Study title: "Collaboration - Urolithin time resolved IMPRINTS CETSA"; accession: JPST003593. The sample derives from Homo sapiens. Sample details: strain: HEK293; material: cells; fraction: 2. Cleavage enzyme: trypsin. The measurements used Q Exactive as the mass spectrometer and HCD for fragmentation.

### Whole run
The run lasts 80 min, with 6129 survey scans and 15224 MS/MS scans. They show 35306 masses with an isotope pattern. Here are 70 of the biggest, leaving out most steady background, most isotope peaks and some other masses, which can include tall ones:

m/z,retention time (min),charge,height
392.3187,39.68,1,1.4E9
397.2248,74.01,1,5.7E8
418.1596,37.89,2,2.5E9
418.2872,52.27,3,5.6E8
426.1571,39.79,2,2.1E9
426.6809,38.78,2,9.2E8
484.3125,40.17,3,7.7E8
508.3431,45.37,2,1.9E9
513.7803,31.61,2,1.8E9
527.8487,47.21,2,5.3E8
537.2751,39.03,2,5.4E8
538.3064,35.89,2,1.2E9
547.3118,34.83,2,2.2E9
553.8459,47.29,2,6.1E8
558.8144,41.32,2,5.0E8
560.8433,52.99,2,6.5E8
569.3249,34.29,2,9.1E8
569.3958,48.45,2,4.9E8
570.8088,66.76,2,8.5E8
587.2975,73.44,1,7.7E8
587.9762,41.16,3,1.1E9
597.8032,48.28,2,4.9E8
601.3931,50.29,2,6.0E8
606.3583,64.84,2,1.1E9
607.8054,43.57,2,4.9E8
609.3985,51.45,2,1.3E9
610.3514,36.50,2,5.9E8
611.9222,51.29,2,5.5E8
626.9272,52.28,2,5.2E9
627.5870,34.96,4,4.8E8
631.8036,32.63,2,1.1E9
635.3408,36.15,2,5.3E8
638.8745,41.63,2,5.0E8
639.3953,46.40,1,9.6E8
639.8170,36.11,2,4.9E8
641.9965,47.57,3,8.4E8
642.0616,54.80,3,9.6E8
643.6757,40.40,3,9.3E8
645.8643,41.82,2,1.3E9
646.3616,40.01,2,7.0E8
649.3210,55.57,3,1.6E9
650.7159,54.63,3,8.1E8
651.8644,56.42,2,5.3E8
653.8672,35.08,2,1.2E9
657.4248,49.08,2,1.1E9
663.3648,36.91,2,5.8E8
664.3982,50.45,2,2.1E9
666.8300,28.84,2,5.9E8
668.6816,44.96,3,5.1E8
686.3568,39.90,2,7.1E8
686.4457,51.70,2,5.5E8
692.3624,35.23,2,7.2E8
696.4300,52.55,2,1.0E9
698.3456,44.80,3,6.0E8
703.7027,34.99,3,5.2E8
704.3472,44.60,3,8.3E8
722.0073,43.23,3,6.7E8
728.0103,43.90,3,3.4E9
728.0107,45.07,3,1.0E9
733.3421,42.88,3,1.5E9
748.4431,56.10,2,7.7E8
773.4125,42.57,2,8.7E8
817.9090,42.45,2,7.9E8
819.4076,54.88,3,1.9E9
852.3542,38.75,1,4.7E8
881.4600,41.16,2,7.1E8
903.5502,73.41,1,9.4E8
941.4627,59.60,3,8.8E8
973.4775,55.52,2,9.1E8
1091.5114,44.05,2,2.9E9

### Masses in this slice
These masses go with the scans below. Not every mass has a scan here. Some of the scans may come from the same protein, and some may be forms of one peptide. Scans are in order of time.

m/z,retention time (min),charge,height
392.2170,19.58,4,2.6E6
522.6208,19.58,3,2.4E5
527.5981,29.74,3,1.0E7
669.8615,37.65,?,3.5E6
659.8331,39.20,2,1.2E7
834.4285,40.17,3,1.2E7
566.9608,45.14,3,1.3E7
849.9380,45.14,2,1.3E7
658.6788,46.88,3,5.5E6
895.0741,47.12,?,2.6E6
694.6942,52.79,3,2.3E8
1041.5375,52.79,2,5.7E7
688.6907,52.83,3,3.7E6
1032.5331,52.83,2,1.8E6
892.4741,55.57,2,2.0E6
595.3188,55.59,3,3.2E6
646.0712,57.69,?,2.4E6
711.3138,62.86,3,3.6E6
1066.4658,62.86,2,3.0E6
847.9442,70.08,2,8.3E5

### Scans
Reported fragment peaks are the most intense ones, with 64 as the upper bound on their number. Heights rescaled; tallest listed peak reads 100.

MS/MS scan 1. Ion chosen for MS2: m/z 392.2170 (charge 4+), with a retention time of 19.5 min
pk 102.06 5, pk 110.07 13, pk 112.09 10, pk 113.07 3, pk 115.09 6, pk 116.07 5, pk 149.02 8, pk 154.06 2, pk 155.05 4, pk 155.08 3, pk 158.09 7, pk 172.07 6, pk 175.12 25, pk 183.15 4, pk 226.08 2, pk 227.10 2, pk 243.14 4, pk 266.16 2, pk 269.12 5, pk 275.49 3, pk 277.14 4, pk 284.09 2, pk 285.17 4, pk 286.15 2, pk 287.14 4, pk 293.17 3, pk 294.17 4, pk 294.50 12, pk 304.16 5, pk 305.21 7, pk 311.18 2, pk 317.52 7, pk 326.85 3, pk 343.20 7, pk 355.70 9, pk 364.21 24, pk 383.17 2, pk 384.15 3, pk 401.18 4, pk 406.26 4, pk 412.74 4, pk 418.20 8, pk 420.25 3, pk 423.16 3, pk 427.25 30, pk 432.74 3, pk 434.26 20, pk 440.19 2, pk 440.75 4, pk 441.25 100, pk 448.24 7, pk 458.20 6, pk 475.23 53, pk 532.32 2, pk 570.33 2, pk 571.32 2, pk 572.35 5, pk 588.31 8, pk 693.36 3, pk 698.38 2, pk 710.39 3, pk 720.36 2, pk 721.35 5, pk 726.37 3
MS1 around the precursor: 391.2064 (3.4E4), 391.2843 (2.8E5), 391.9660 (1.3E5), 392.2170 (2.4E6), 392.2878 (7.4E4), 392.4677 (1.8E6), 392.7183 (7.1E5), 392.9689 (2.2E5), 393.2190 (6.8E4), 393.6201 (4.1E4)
Peak annotations: y1 at 175.12 | y2 at 304.16 | y3 at 418.20 | y4 at 475.23 | y5 at 588.31 | b1 at 434.26 | b2 at 571.32 | b3^2 at 364.21 | b3^3 at 243.14 | b4^2 at 412.74 | b4^3 at 275.49 | b5^2 at 441.25 | b5^3 at 294.50 | b6^3 at 326.85 | y1-17 at 158.09 | y2-18 at 286.15 | y2-17 at 287.14 | y3-17 at 401.18 | y4-17 at 458.20 | b3-17 at 710.39 | b3-17^2 at 355.70 | b5-17^2 at 432.74 | a1 at 406.26 | int. PG at 155.08 | int. GN at 172.07 | int. HR at 294.17 | int. RPG at 311.18 | int. HRPG at 448.24 | Imm-E at 102.06 | Imm-H at 110.07 | Imm-R-17 at 112.09 | whole tag at 305.21
Assignment: (tmtpro)-EHRPGPIGNER - 99%

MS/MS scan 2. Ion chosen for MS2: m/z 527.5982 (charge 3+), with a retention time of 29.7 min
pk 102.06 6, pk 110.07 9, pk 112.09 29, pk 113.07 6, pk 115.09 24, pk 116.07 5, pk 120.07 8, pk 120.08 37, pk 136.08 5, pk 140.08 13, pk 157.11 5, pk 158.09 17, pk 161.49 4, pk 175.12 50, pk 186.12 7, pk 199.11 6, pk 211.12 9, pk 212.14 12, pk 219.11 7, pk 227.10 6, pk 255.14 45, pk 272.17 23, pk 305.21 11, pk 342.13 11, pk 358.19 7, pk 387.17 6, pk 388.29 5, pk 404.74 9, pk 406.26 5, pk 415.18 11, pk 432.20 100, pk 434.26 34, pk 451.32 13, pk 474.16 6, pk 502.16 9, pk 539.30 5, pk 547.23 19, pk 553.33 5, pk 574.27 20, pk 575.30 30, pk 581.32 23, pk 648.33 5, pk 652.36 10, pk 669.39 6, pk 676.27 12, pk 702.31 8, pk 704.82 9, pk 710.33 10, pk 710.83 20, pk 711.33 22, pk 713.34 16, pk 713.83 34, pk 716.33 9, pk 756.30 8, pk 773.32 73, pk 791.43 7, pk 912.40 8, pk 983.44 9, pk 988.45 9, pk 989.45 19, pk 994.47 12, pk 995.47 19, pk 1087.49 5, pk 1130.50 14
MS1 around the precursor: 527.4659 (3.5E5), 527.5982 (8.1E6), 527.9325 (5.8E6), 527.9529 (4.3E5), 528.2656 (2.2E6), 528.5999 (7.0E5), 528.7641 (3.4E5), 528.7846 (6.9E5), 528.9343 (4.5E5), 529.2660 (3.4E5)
Peak annotations: y1 at 175.12 | y2 at 272.17 | y3 at 432.20 | y4 at 547.23 | y5 at 676.27 | y6 at 773.32 | y6^2 at 387.17 | y9^2 at 574.27 | b1 at 434.26 | b2 at 581.32 | b3 at 652.36 | b4^2 at 404.74 | b7^2 at 575.30 | y1-18 at 157.11 | y1-17 at 158.09 | y2-17 at 255.14 | y3-17 at 415.18 | y6-17 at 756.30 | y7-17 at 912.40 | y8-17 at 983.44 | y9-17 at 1130.50 | b4-17 at 791.43 | a1 at 406.26 | a2 at 553.33 | int. PE-28 at 199.11 | int. FA at 219.11 | int. PE at 227.10 | int. PED at 342.13 | int. PEDC(cam) at 502.16 | Imm-E at 102.06 | Imm-R-17 at 112.09 | Imm-F at 120.08 | whole tag at 305.21
Assignment: (tmtpro)-EFARPEDC(cam)PR - 99%

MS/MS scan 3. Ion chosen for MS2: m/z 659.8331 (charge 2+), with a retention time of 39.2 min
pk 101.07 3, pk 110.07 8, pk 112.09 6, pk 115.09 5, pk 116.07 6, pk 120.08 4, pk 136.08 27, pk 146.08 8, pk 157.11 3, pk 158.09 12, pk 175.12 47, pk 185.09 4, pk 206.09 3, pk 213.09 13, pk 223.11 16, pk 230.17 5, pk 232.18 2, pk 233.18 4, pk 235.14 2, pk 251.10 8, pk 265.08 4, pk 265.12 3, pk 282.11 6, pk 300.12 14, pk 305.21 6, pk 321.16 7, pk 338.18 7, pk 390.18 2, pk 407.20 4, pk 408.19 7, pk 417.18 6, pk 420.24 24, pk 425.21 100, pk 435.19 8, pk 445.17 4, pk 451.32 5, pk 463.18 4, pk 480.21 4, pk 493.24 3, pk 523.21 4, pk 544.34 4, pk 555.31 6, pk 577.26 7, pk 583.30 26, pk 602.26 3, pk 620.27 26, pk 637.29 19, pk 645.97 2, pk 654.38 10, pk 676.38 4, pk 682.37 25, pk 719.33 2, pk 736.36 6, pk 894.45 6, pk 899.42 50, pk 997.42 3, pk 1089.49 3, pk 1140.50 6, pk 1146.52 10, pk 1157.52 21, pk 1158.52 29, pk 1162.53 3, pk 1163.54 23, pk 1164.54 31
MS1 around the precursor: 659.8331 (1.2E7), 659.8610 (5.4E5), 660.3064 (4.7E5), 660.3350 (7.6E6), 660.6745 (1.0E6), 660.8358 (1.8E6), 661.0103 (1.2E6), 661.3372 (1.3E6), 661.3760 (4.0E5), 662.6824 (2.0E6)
Peak annotations: y1 at 175.12 | y2 at 338.18 | y3 at 425.21 | y5 at 637.29 | y6 at 736.36 | y7 at 899.42 | b1 at 420.24 | b2 at 583.30 | b3 at 682.37 | b5 at 894.45 | y1-18 at 157.11 | y1-17 at 158.09 | y2-17 at 321.16 | y3-18 at 407.20 | y3-17 at 408.19 | y4-17 at 523.21 | y5-17 at 620.27 | y6-17 at 719.33 | a2 at 555.31 | a3 at 654.38 | int. PD-28 at 185.09 | int. PD at 213.09 | int. SY-28 at 223.11 | int. SY at 251.10 | int. PDS-18 at 282.11 | int. PDS at 300.12 | int. PDSY at 463.18 | Imm-R-17 at 112.09 | Imm-Y at 136.08 | whole tag at 305.21
Assignment: (tmtpro)-DYVPDSYR - 99%

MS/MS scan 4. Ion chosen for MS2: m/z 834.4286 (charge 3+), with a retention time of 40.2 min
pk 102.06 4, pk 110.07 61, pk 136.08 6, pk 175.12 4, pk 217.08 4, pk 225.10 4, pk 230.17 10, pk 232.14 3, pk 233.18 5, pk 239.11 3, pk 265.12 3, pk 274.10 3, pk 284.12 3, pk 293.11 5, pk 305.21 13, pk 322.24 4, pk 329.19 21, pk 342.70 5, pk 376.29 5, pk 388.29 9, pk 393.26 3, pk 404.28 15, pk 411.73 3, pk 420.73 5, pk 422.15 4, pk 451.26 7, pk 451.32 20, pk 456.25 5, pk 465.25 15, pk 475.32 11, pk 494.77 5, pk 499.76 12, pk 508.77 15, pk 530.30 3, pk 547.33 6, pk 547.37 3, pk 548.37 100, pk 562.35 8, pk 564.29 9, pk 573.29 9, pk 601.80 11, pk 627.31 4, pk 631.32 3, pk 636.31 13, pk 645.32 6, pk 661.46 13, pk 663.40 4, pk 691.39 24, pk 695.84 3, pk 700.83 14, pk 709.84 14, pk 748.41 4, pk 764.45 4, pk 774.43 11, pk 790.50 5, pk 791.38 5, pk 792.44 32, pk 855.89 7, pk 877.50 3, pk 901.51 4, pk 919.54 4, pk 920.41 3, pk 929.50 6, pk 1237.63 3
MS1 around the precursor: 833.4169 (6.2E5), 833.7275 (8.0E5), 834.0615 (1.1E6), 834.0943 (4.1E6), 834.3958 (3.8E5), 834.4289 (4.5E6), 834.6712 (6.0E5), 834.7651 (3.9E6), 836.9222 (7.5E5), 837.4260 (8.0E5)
Peak annotations: y1 at 451.32 | y2 at 548.37 | y3 at 661.46 | y4 at 790.50 | y5 at 919.54 | b1 at 404.28 | b2 at 475.32 | b3 at 562.35 | b4 at 691.39 | b5 at 792.44 | b6 at 929.50 | b6^2 at 465.25 | b7^2 at 508.77 | b8^2 at 573.29 | b9^2 at 601.80 | b10^2 at 645.32 | b11^2 at 709.84 | b12^2 at 791.38 | b13^2 at 855.89 | b14^2 at 920.41 | b5-18 at 774.43 | b6-18^2 at 456.25 | b7-18^2 at 499.76 | b8-18^2 at 564.29 | b10-18^2 at 636.31 | b11-18^2 at 700.83 | a1 at 376.29 | a4 at 663.40 | a5 at 764.45 | a6 at 901.51 | int. SE at 217.08 | int. HS at 225.10 | int. TH at 239.11 | int. EY-28 at 265.12 | int. SEG at 274.10 | int. EY at 293.11 | int. EYE at 422.15 | Imm-E at 102.06 | Imm-H at 110.07 | Imm-Y at 136.08 | whole tag at 305.21
Assignment: (tmtpro)-VASETHSEGSEYEELPK(tmtpro) picked at isotope +1 - 99%

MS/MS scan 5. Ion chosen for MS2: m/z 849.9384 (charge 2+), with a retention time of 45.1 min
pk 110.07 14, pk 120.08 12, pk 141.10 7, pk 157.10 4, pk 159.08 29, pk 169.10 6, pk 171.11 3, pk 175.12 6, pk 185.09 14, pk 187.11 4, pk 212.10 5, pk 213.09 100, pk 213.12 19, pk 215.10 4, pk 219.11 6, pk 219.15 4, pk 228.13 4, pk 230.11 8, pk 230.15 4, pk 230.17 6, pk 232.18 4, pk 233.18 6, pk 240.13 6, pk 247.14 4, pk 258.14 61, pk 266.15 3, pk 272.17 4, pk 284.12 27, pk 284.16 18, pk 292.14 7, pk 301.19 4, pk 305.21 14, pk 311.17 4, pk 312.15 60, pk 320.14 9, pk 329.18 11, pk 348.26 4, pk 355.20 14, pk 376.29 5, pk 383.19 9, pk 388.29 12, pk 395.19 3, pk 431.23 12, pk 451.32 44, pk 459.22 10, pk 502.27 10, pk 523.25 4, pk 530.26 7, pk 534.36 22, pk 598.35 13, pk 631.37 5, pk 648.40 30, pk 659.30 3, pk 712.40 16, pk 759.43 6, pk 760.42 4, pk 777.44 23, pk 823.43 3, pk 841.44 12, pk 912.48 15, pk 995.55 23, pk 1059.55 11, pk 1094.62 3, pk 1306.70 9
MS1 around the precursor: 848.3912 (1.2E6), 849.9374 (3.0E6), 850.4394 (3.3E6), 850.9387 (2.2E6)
Peak annotations: y1 at 451.32 | y2 at 598.35 | y3 at 712.40 | y4 at 841.44 | y5 at 912.48 | y6 at 1059.55 | b2 at 159.08 | b3 at 258.14 | b4 at 329.18 | y2-64 at 534.36 | y3-64 at 648.40 | y4-64 at 777.44 | y4-18 at 823.43 | y6-64 at 995.55 | y7-64 at 1094.62 | y9-64 at 1306.70 | b3-18 at 240.13 | b4-18 at 311.17 | b6-18 at 523.25 | a3 at 230.15 | a4 at 301.19 | int. GVA at 228.13 | int. APD at 284.12 | int. PDV at 312.15 | int. VAPD at 383.19 | int. PDVF at 459.22 | int. PDVFA at 530.26 | int. PDVFAE at 659.30 | Imm-F at 120.08 | whole tag at 305.21
Assignment: TGVAPDVFAENM(ox)K(tmtpro) - 99%

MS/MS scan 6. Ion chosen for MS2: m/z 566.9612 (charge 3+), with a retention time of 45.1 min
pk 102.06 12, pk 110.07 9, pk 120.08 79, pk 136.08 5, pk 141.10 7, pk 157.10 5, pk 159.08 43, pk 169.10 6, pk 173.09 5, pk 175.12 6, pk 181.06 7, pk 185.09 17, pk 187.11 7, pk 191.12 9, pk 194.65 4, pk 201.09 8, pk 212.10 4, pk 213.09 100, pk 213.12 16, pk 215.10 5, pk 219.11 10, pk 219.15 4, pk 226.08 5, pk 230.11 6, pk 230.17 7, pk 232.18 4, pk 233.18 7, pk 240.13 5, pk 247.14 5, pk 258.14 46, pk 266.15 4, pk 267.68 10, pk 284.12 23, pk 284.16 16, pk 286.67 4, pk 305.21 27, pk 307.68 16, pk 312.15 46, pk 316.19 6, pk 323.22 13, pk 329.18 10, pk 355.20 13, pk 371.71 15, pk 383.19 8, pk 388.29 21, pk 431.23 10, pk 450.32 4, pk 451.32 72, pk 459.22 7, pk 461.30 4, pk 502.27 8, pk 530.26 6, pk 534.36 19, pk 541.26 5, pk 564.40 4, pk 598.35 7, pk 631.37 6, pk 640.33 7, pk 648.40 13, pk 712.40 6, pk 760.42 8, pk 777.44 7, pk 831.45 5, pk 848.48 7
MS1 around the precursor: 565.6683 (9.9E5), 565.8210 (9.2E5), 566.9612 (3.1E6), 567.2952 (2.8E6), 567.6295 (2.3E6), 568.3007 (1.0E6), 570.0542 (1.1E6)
The same neutral mass as scan 5, in a different charge state and at about the same time. Shared peaks include scan 5's b2, b3, b4, y1, y2 and y3.
Peak annotations: y1 at 451.32 | y2 at 598.35 | y3 at 712.40 | b2 at 159.08 | b3 at 258.14 | b4 at 329.18 | b6 at 541.26 | b7 at 640.33 | y2-64 at 534.36 | y3-64 at 648.40 | y4-64 at 777.44 | y5-64 at 848.48 | b3-18 at 240.13 | int. APD at 284.12 | int. PDV at 312.15 | int. VAPD at 383.19 | int. PDVF at 459.22 | int. PDVFA at 530.26 | Imm-E at 102.06 | Imm-F at 120.08 | whole tag at 305.21
Assignment: TGVAPDVFAENM(ox)K(tmtpro) - 99%

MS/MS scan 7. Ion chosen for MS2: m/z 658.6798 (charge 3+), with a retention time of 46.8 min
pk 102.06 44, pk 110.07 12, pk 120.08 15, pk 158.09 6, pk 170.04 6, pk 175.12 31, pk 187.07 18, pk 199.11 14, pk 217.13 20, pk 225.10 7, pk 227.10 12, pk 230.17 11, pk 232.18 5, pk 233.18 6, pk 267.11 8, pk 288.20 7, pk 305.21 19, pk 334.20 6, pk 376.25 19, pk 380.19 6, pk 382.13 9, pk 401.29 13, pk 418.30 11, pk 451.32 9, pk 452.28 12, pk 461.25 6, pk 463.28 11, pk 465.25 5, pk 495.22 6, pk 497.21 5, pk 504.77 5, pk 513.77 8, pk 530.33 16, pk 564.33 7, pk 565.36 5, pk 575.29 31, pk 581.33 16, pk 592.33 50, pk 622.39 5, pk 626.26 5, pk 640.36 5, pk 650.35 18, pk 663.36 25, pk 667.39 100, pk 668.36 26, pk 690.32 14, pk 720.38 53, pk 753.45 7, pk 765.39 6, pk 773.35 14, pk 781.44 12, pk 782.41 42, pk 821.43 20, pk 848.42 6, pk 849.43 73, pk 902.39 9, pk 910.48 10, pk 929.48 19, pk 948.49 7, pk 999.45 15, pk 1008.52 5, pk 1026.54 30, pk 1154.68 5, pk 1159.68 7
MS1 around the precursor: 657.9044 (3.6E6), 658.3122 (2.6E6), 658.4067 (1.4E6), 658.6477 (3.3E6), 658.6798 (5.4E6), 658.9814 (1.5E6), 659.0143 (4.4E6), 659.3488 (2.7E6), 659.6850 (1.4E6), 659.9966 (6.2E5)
Peak annotations: y1 at 175.12 | y2 at 288.20 | y3 at 401.29 | y4 at 530.33 | y5 at 667.39 | y5^2 at 334.20 | y6 at 782.41 | y7 at 929.48 | y7^2 at 465.25 | y8 at 1026.54 | y8^2 at 513.77 | b1 at 376.25 | b2 at 463.28 | b3 at 592.33 | b4 at 663.36 | b5 at 720.38 | b6 at 849.43 | b7 at 948.49 | y1-17 at 158.09 | y6-17 at 765.39 | y8-18 at 1008.52 | y8-18^2 at 504.77 | a3 at 564.33 | a6 at 821.43 | int. GE at 187.07 | int. HE at 267.11 | int. HEI at 380.19 | int. N(deam)HE at 382.13 | int. N(deam)HEI at 495.22 | int. PFN(deam)H at 497.21 | int. PFN(deam)HE at 626.26 | Imm-E at 102.06 | Imm-H at 110.07 | Imm-F at 120.08 | whole tag at 305.21
Assignment: (tmtpro)-ASEAGEVPFN(deam)HEILR - 99%

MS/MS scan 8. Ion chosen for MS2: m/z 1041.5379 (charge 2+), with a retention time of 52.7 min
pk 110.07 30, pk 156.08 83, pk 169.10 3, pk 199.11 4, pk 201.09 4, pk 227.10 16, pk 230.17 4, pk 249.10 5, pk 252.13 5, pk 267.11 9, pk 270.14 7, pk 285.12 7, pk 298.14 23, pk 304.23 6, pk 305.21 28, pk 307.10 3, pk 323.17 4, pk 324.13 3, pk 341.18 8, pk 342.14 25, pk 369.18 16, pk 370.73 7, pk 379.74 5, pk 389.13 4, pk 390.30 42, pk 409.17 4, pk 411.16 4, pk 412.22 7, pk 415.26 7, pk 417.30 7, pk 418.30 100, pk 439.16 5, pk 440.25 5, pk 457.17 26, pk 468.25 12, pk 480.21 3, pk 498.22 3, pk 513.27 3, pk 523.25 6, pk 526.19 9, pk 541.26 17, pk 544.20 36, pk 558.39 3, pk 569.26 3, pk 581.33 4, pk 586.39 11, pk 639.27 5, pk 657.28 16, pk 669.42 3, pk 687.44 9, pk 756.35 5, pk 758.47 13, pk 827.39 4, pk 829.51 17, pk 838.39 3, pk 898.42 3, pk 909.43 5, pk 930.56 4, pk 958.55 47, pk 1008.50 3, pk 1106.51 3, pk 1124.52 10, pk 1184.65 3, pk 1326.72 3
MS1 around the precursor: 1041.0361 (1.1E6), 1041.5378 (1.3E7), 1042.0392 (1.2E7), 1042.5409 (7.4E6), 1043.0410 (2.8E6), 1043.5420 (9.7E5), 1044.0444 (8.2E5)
Peak annotations: y1 at 156.08 | y2 at 285.12 | y3 at 342.14 | y4 at 457.17 | y5 at 544.20 | y6 at 657.28 | y7 at 756.35 | y8 at 827.39 | y9 at 898.42 | y11 at 1124.52 | b1 at 418.30 | b3 at 586.39 | b4 at 687.44 | b5 at 758.47 | b6 at 829.51 | b7 at 958.55 | b9 at 1184.65 | b11 at 1326.72 | y2-18 at 267.11 | y3-18 at 324.13 | y4-18 at 439.16 | y5-18 at 526.19 | y6-18 at 639.27 | y11-18 at 1106.51 | b4-18 at 669.42 | a1 at 390.30 | a3 at 558.39 | a7 at 930.56 | int. PA at 169.10 | int. EP-28 at 199.11 | int. AE at 201.09 | int. EP at 227.10 | int. PAT-18 at 252.13 | int. PAT at 270.14 | int. AEP at 298.14 | int. PATA at 341.18 | int. AAEP at 369.18 | int. SN(deam)GE at 389.13 | int. PATAA at 412.22 | int. PEAAV at 468.25 | int. PATAAE at 541.26 | int. PEAAVI at 581.33 | Imm-H at 110.07 | whole tag at 305.21
Assignment: (tmtpro)-LPATAAEPEAAVISN(deam)GEH - 99%

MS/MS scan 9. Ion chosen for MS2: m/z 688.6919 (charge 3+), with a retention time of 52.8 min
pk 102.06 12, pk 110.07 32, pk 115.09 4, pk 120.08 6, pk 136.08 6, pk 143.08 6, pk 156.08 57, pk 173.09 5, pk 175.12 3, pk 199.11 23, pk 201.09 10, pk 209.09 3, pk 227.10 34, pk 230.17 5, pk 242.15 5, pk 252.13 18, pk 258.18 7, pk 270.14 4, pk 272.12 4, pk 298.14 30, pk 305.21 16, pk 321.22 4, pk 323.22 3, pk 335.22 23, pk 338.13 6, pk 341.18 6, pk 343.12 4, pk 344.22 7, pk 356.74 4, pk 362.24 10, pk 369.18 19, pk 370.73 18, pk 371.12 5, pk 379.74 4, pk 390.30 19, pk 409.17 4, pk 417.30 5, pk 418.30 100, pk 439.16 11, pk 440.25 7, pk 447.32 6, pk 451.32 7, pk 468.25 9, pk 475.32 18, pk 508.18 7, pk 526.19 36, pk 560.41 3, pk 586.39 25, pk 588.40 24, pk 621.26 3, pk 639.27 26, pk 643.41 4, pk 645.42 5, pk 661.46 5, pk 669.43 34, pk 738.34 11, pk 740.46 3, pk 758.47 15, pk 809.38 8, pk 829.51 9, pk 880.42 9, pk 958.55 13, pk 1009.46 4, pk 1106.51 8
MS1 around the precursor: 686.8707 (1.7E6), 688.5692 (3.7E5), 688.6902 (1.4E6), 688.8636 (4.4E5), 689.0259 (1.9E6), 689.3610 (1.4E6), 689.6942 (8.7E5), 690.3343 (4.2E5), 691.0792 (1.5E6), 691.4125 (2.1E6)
Compared with scan 8, the neutral mass is about 18.01 Da lighter. Shared peaks include scan 8's b1, b3, b5, b6, b7 and y1. Moved by the same mass: that scan's y4 to 439.16, y5 to 526.19, y6 to 639.27, y7 to 738.34, y8 to 809.38.
Peak annotations: y1 at 156.08 | y4 at 439.16 | y5 at 526.19 | y6 at 639.27 | y7 at 738.34 | y8 at 809.38 | y9 at 880.42 | y10 at 1009.46 | y11 at 1106.51 | b1 at 418.30 | b3 at 586.39 | b5 at 758.47 | b6 at 829.51 | b7 at 958.55 | y5-18 at 508.18 | y6-18 at 621.26 | b4-18 at 669.43 | b5-18 at 740.46 | a1 at 390.30 | int. AA-28 at 115.09 | int. AA at 143.08 | int. AT at 173.09 | int. EP-28 at 199.11 | int. AE at 201.09 | int. EP-18 at 209.09 | int. EP at 227.10 | int. AAV at 242.15 | int. PAT-18 at 252.13 | int. PAT at 270.14 | int. AAE at 272.12 | int. AEP at 298.14 | int. PATA at 341.18 | int. AAEP at 369.18 | int. SN(-nh3)GE at 371.12 | int. PEAAV at 468.25 | Imm-E at 102.06 | Imm-H at 110.07 | whole tag at 305.21
Assignment: (tmtpro)-LPATAAEPEAAVISN(-nh3)GEH - 70%; alternatively none of these - 30%

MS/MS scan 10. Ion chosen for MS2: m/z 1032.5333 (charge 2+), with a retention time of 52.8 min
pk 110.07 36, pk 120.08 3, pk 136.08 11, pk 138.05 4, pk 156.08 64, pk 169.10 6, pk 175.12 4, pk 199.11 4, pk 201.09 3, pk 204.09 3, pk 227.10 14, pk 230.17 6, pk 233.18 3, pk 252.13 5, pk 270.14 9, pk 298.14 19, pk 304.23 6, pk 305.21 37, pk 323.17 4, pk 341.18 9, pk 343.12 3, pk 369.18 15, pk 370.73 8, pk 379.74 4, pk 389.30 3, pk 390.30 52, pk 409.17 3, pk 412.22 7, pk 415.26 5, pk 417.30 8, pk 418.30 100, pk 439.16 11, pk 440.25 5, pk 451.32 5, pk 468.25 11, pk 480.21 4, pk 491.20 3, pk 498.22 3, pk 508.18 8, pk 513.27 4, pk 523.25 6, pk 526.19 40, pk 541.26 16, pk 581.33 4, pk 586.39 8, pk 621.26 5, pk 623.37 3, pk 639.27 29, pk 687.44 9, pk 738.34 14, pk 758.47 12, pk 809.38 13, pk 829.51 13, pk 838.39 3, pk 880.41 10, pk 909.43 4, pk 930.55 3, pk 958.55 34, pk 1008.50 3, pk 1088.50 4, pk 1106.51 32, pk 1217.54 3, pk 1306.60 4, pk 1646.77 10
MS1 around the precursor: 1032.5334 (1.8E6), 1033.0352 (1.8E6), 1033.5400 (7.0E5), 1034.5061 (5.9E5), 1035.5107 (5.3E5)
Compared with scan 8, this peptide measures about 18.01 Da lighter. The peaks in common include that scan's b1, b3, b4, b5, b6, b7 and y1. Shifted by that mass: scan 8's y4 to 439.16, y5 to 526.19, y6 to 639.27, y7 to 738.34, y8 to 809.38.
Peak annotations: y1 at 156.08 | y4 at 439.16 | y5 at 526.19 | y6 at 639.27 | y7 at 738.34 | y8 at 809.38 | y9 at 880.41 | y11 at 1106.51 | y13 at 1306.60 | y17 at 1646.77 | b1 at 418.30 | b3 at 586.39 | b4 at 687.44 | b5 at 758.47 | b6 at 829.51 | b7 at 958.55 | y5-18 at 508.18 | y6-18 at 621.26 | y11-18 at 1088.50 | y12-18 at 1217.54 | a1 at 390.30 | a7 at 930.55 | int. PA at 169.10 | int. EP-28 at 199.11 | int. AE at 201.09 | int. EP at 227.10 | int. PAT-18 at 252.13 | int. PAT at 270.14 | int. AEP at 298.14 | int. PATA at 341.18 | int. AAEP at 369.18 | int. PATAA at 412.22 | int. PEAAV at 468.25 | int. PATAAE at 541.26 | int. PEAAVI at 581.33 | Imm-H at 110.07 | whole tag at 305.21
Assignment: (tmtpro)-LPATAAEPEAAVISN(-nh3)GEH - 70%; alternatively none of these - 30%

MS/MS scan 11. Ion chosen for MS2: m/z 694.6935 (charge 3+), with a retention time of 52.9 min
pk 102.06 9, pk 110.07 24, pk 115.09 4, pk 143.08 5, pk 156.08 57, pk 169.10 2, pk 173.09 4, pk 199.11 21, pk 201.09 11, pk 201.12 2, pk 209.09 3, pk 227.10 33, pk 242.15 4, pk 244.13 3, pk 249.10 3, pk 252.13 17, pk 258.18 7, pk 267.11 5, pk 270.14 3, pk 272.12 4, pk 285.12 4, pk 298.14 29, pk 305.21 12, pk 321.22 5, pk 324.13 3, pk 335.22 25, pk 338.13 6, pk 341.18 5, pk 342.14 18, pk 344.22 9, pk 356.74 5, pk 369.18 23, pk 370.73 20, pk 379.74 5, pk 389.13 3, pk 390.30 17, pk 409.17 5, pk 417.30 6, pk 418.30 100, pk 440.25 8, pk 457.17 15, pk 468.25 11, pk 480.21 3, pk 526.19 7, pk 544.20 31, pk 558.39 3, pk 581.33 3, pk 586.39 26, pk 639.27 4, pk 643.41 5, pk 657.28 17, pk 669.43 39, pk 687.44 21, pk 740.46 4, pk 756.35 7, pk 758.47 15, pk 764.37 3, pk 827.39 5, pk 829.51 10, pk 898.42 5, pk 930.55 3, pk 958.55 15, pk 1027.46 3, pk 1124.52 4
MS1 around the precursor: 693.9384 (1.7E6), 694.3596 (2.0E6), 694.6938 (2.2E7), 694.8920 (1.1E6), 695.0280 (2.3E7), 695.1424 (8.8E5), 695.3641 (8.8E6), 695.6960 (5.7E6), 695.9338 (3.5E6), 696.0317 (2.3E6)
Same neutral mass as scan 8, at another charge and at about the same time. Recurring here: that scan's y3, y4, y5, y6, y7, y8, y9 and y11.
Peak annotations: y1 at 156.08 | y2 at 285.12 | y3 at 342.14 | y4 at 457.17 | y5 at 544.20 | y6 at 657.28 | y7 at 756.35 | y8 at 827.39 | y9 at 898.42 | y10 at 1027.46 | y11 at 1124.52 | b1 at 418.30 | b3 at 586.39 | b4 at 687.44 | b5 at 758.47 | b6 at 829.51 | b7 at 958.55 | y2-18 at 267.11 | y3-18 at 324.13 | y5-18 at 526.19 | y6-18 at 639.27 | b4-18 at 669.43 | b5-18 at 740.46 | a1 at 390.30 | a3 at 558.39 | a7 at 930.55 | int. AA-28 at 115.09 | int. AA at 143.08 | int. PA at 169.10 | int. AT at 173.09 | int. EP-28 at 199.11 | int. AE at 201.09 | int. IS at 201.12 | int. EP-18 at 209.09 | int. EP at 227.10 | int. AAV at 242.15 | int. ATA at 244.13 | int. PAT-18 at 252.13 | int. PAT at 270.14 | int. AAE at 272.12 | int. AEP at 298.14 | int. PATA at 341.18 | int. AAEP at 369.18 | int. SN(deam)GE at 389.13 | int. PEAAV at 468.25 | int. PEAAVI at 581.33 | Imm-E at 102.06 | Imm-H at 110.07 | whole tag at 305.21
Assignment: (tmtpro)-LPATAAEPEAAVISN(deam)GEH - 99%

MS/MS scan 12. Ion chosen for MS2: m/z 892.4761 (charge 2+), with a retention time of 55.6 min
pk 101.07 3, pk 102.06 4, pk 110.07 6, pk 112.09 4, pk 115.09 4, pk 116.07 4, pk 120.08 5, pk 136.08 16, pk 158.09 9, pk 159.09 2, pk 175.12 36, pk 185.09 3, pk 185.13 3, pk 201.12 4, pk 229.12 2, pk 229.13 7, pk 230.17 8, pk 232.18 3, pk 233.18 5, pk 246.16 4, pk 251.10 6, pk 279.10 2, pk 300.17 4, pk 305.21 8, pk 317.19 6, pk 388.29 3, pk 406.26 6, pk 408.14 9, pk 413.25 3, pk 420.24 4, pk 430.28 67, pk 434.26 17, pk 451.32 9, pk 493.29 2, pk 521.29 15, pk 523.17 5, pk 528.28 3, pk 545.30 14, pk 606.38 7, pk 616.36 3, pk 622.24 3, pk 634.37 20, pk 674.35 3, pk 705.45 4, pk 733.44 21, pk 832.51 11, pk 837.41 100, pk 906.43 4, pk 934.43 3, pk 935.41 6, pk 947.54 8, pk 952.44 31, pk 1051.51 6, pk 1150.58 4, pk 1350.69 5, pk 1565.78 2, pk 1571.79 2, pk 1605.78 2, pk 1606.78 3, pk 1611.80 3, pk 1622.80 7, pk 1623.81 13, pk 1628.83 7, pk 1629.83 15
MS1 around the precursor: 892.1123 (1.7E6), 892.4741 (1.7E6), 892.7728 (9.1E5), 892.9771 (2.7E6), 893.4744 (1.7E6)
Peak annotations: y1 at 175.12 | y2 at 246.16 | y3 at 317.19 | y4 at 430.28 | y5 at 545.30 | y6 at 674.35 | y7 at 837.41 | y8 at 952.44 | y9 at 1051.51 | y10 at 1150.58 | y12 at 1350.69 | b1 at 434.26 | b2 at 521.29 | b3 at 634.37 | b4 at 733.44 | b5 at 832.51 | b6 at 947.54 | y1-17 at 158.09 | y2-17 at 229.13 | y3-17 at 300.17 | y4-17 at 413.25 | y5-17 at 528.28 | y8-18 at 934.43 | y8-17 at 935.41 | b3-18 at 616.36 | a1 at 406.26 | a2 at 493.29 | a3 at 606.38 | a4 at 705.45 | int. LA at 185.13 | int. SL at 201.12 | int. DL at 229.12 | int. N(deam)Y-28 at 251.10 | int. N(deam)Y at 279.10 | int. N(deam)YE at 408.14 | int. N(deam)YED at 523.17 | Imm-E at 102.06 | Imm-R-17 at 112.09 | Imm-Y at 136.08 | whole tag at 305.21
Assignment: (tmtpro)-ESLVVN(deam)YEDLAAR - 99%

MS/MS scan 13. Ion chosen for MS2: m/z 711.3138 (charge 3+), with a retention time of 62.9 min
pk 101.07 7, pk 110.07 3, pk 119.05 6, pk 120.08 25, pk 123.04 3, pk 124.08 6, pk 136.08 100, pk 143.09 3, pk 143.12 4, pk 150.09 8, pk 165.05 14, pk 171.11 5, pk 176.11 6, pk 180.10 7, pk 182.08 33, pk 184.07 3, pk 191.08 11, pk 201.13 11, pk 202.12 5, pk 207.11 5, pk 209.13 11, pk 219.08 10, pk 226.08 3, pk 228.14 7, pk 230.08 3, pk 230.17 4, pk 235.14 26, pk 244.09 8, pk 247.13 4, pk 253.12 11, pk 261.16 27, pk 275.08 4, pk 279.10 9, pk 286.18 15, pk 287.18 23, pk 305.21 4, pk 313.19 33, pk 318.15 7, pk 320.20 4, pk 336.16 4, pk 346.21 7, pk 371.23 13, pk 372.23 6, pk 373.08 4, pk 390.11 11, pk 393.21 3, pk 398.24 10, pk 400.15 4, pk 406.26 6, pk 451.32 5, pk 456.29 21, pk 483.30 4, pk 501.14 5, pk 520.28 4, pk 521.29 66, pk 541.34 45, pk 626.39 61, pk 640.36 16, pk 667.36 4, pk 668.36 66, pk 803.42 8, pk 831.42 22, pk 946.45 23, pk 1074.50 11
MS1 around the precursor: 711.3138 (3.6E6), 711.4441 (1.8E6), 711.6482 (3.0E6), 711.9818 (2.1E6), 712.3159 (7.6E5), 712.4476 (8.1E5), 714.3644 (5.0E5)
Peak annotations: y1 at 182.08 | y2 at 253.12 | y3 at 400.15 | b1 at 406.26 | b2 at 521.29 | b3 at 668.36 | b4 at 831.42 | b5 at 946.45 | b6 at 1074.50 | y3-64 at 336.16 | a3 at 640.36 | a4 at 803.42 | int. GL-28 at 143.12 | int. GL at 171.11 | int. M(ox)A-28 at 191.08 | int. M(ox)A at 219.08 | int. ND at 230.08 | int. DQ at 244.09 | int. C(cam)N at 275.08 | int. YD at 279.10 | int. GLM(ox) at 318.15 | int. C(cam)ND at 390.11 | Imm-Q at 101.07 | Imm-F at 120.08 | Imm-Y at 136.08 | whole tag at 305.21
Assignment: (tmtpro)-TDFYDQC(cam)NDVGLM(ox)AY - 99%

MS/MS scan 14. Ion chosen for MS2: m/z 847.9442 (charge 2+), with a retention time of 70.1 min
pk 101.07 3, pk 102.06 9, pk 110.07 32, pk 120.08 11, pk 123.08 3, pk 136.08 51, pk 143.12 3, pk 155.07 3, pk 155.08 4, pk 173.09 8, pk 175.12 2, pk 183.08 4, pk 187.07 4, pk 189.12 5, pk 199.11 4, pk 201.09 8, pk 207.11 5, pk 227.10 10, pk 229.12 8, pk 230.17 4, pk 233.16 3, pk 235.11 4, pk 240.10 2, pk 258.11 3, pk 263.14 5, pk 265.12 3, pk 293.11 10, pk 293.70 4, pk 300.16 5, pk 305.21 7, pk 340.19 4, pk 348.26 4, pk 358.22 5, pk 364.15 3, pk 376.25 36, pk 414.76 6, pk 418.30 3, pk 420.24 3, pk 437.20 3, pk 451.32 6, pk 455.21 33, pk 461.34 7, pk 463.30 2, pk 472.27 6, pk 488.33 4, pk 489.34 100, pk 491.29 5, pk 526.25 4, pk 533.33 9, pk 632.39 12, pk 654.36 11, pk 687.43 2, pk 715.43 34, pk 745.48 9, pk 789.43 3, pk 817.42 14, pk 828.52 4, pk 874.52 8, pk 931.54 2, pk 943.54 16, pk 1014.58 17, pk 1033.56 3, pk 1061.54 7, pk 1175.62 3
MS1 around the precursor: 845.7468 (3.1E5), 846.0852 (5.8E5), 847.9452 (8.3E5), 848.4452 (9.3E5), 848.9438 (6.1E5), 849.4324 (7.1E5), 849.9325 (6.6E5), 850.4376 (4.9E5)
Peak annotations: y2 at 189.12 | b1 at 376.25 | b2 at 489.34 | b4 at 715.43 | b5 at 828.52 | b6 at 943.54 | b7 at 1014.58 | y3-18 at 300.16 | a1 at 348.26 | a2 at 461.34 | a4 at 687.43 | int. EA-28 at 173.09 | int. EA-18 at 183.08 | int. DA at 187.07 | int. PE-28 at 199.11 | int. EA at 201.09 | int. AY-28 at 207.11 | int. PE at 227.10 | int. LD at 229.12 | int. AY at 235.11 | int. AEG-18 at 240.10 | int. AEG at 258.11 | int. YE-28 at 265.12 | int. YE at 293.11 | int. IPE at 340.19 | int. AYE at 364.15 | int. PELD at 455.21 | int. PELDA at 526.25 | Imm-E at 102.06 | Imm-Y at 136.08 | whole tag at 305.21
Assignment: (tmtpro)-AIPELDAYEAEGL - 99%

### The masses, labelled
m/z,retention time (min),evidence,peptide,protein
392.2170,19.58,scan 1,(tmtpro)-EHRPGPIGNER,PRRC2B
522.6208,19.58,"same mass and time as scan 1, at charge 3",(tmtpro)-EHRPGPIGNER,PRRC2B
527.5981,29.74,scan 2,(tmtpro)-EFARPEDC(cam)PR,PRRC2B
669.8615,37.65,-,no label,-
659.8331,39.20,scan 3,(tmtpro)-DYVPDSYR,PRRC2B
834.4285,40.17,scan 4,(tmtpro)-VASETHSEGSEYEELPK(tmtpro) picked at isotope +1,PRRC2B
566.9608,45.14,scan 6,TGVAPDVFAENM(ox)K(tmtpro),HMGCS1
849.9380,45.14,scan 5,TGVAPDVFAENM(ox)K(tmtpro),HMGCS1
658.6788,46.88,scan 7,(tmtpro)-ASEAGEVPFN(deam)HEILR,COPS6
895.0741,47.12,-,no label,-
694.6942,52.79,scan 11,(tmtpro)-LPATAAEPEAAVISN(deam)GEH,HMGCS1
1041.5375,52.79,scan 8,(tmtpro)-LPATAAEPEAAVISN(deam)GEH,HMGCS1
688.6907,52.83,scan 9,(tmtpro)-LPATAAEPEAAVISN(-nh3)GEH (uncertain),"HMGCS1, if the peptide is right"
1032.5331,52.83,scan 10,(tmtpro)-LPATAAEPEAAVISN(-nh3)GEH (uncertain),"HMGCS1, if the peptide is right"
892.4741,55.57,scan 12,(tmtpro)-ESLVVN(deam)YEDLAAR,MCM2
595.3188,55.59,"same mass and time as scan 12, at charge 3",(tmtpro)-ESLVVN(deam)YEDLAAR,MCM2
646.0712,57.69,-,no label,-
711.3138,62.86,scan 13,(tmtpro)-TDFYDQC(cam)NDVGLM(ox)AY,COPS6
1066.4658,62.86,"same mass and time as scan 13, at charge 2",(tmtpro)-TDFYDQC(cam)NDVGLM(ox)AY,COPS6
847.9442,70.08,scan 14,(tmtpro)-AIPELDAYEAEGL,MCM2

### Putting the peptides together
- Scans 1, 2, 3 and 4: 4 peptides of Protein PRRC2B (PRRC2B, Q5JSZ5). These scans cover residues 1114-1123, 1130-1146, 1254-1261 and 1736-1746 of its 2229 residues.
- Scans 5, 6, 8 and 11: 2 peptides of Hydroxymethylglutaryl-CoA synthase, cytoplasmic (HMGCS1, Q01581). These scans cover residues 416-428 and 503-520 of its 520 residues. Scans 9 and 10 may belong here too.
- Scans 7 and 13: 2 peptides of COP9 signalosome complex subunit 6 (COPS6, Q7L5N1). These scans cover residues 244-258 and 277-291 of its 327 residues.
- Scans 12 and 14: 2 peptides of DNA replication licensing factor MCM2 (MCM2, P49736). These scans cover residues 83-95 and 228-240 of its 904 residues.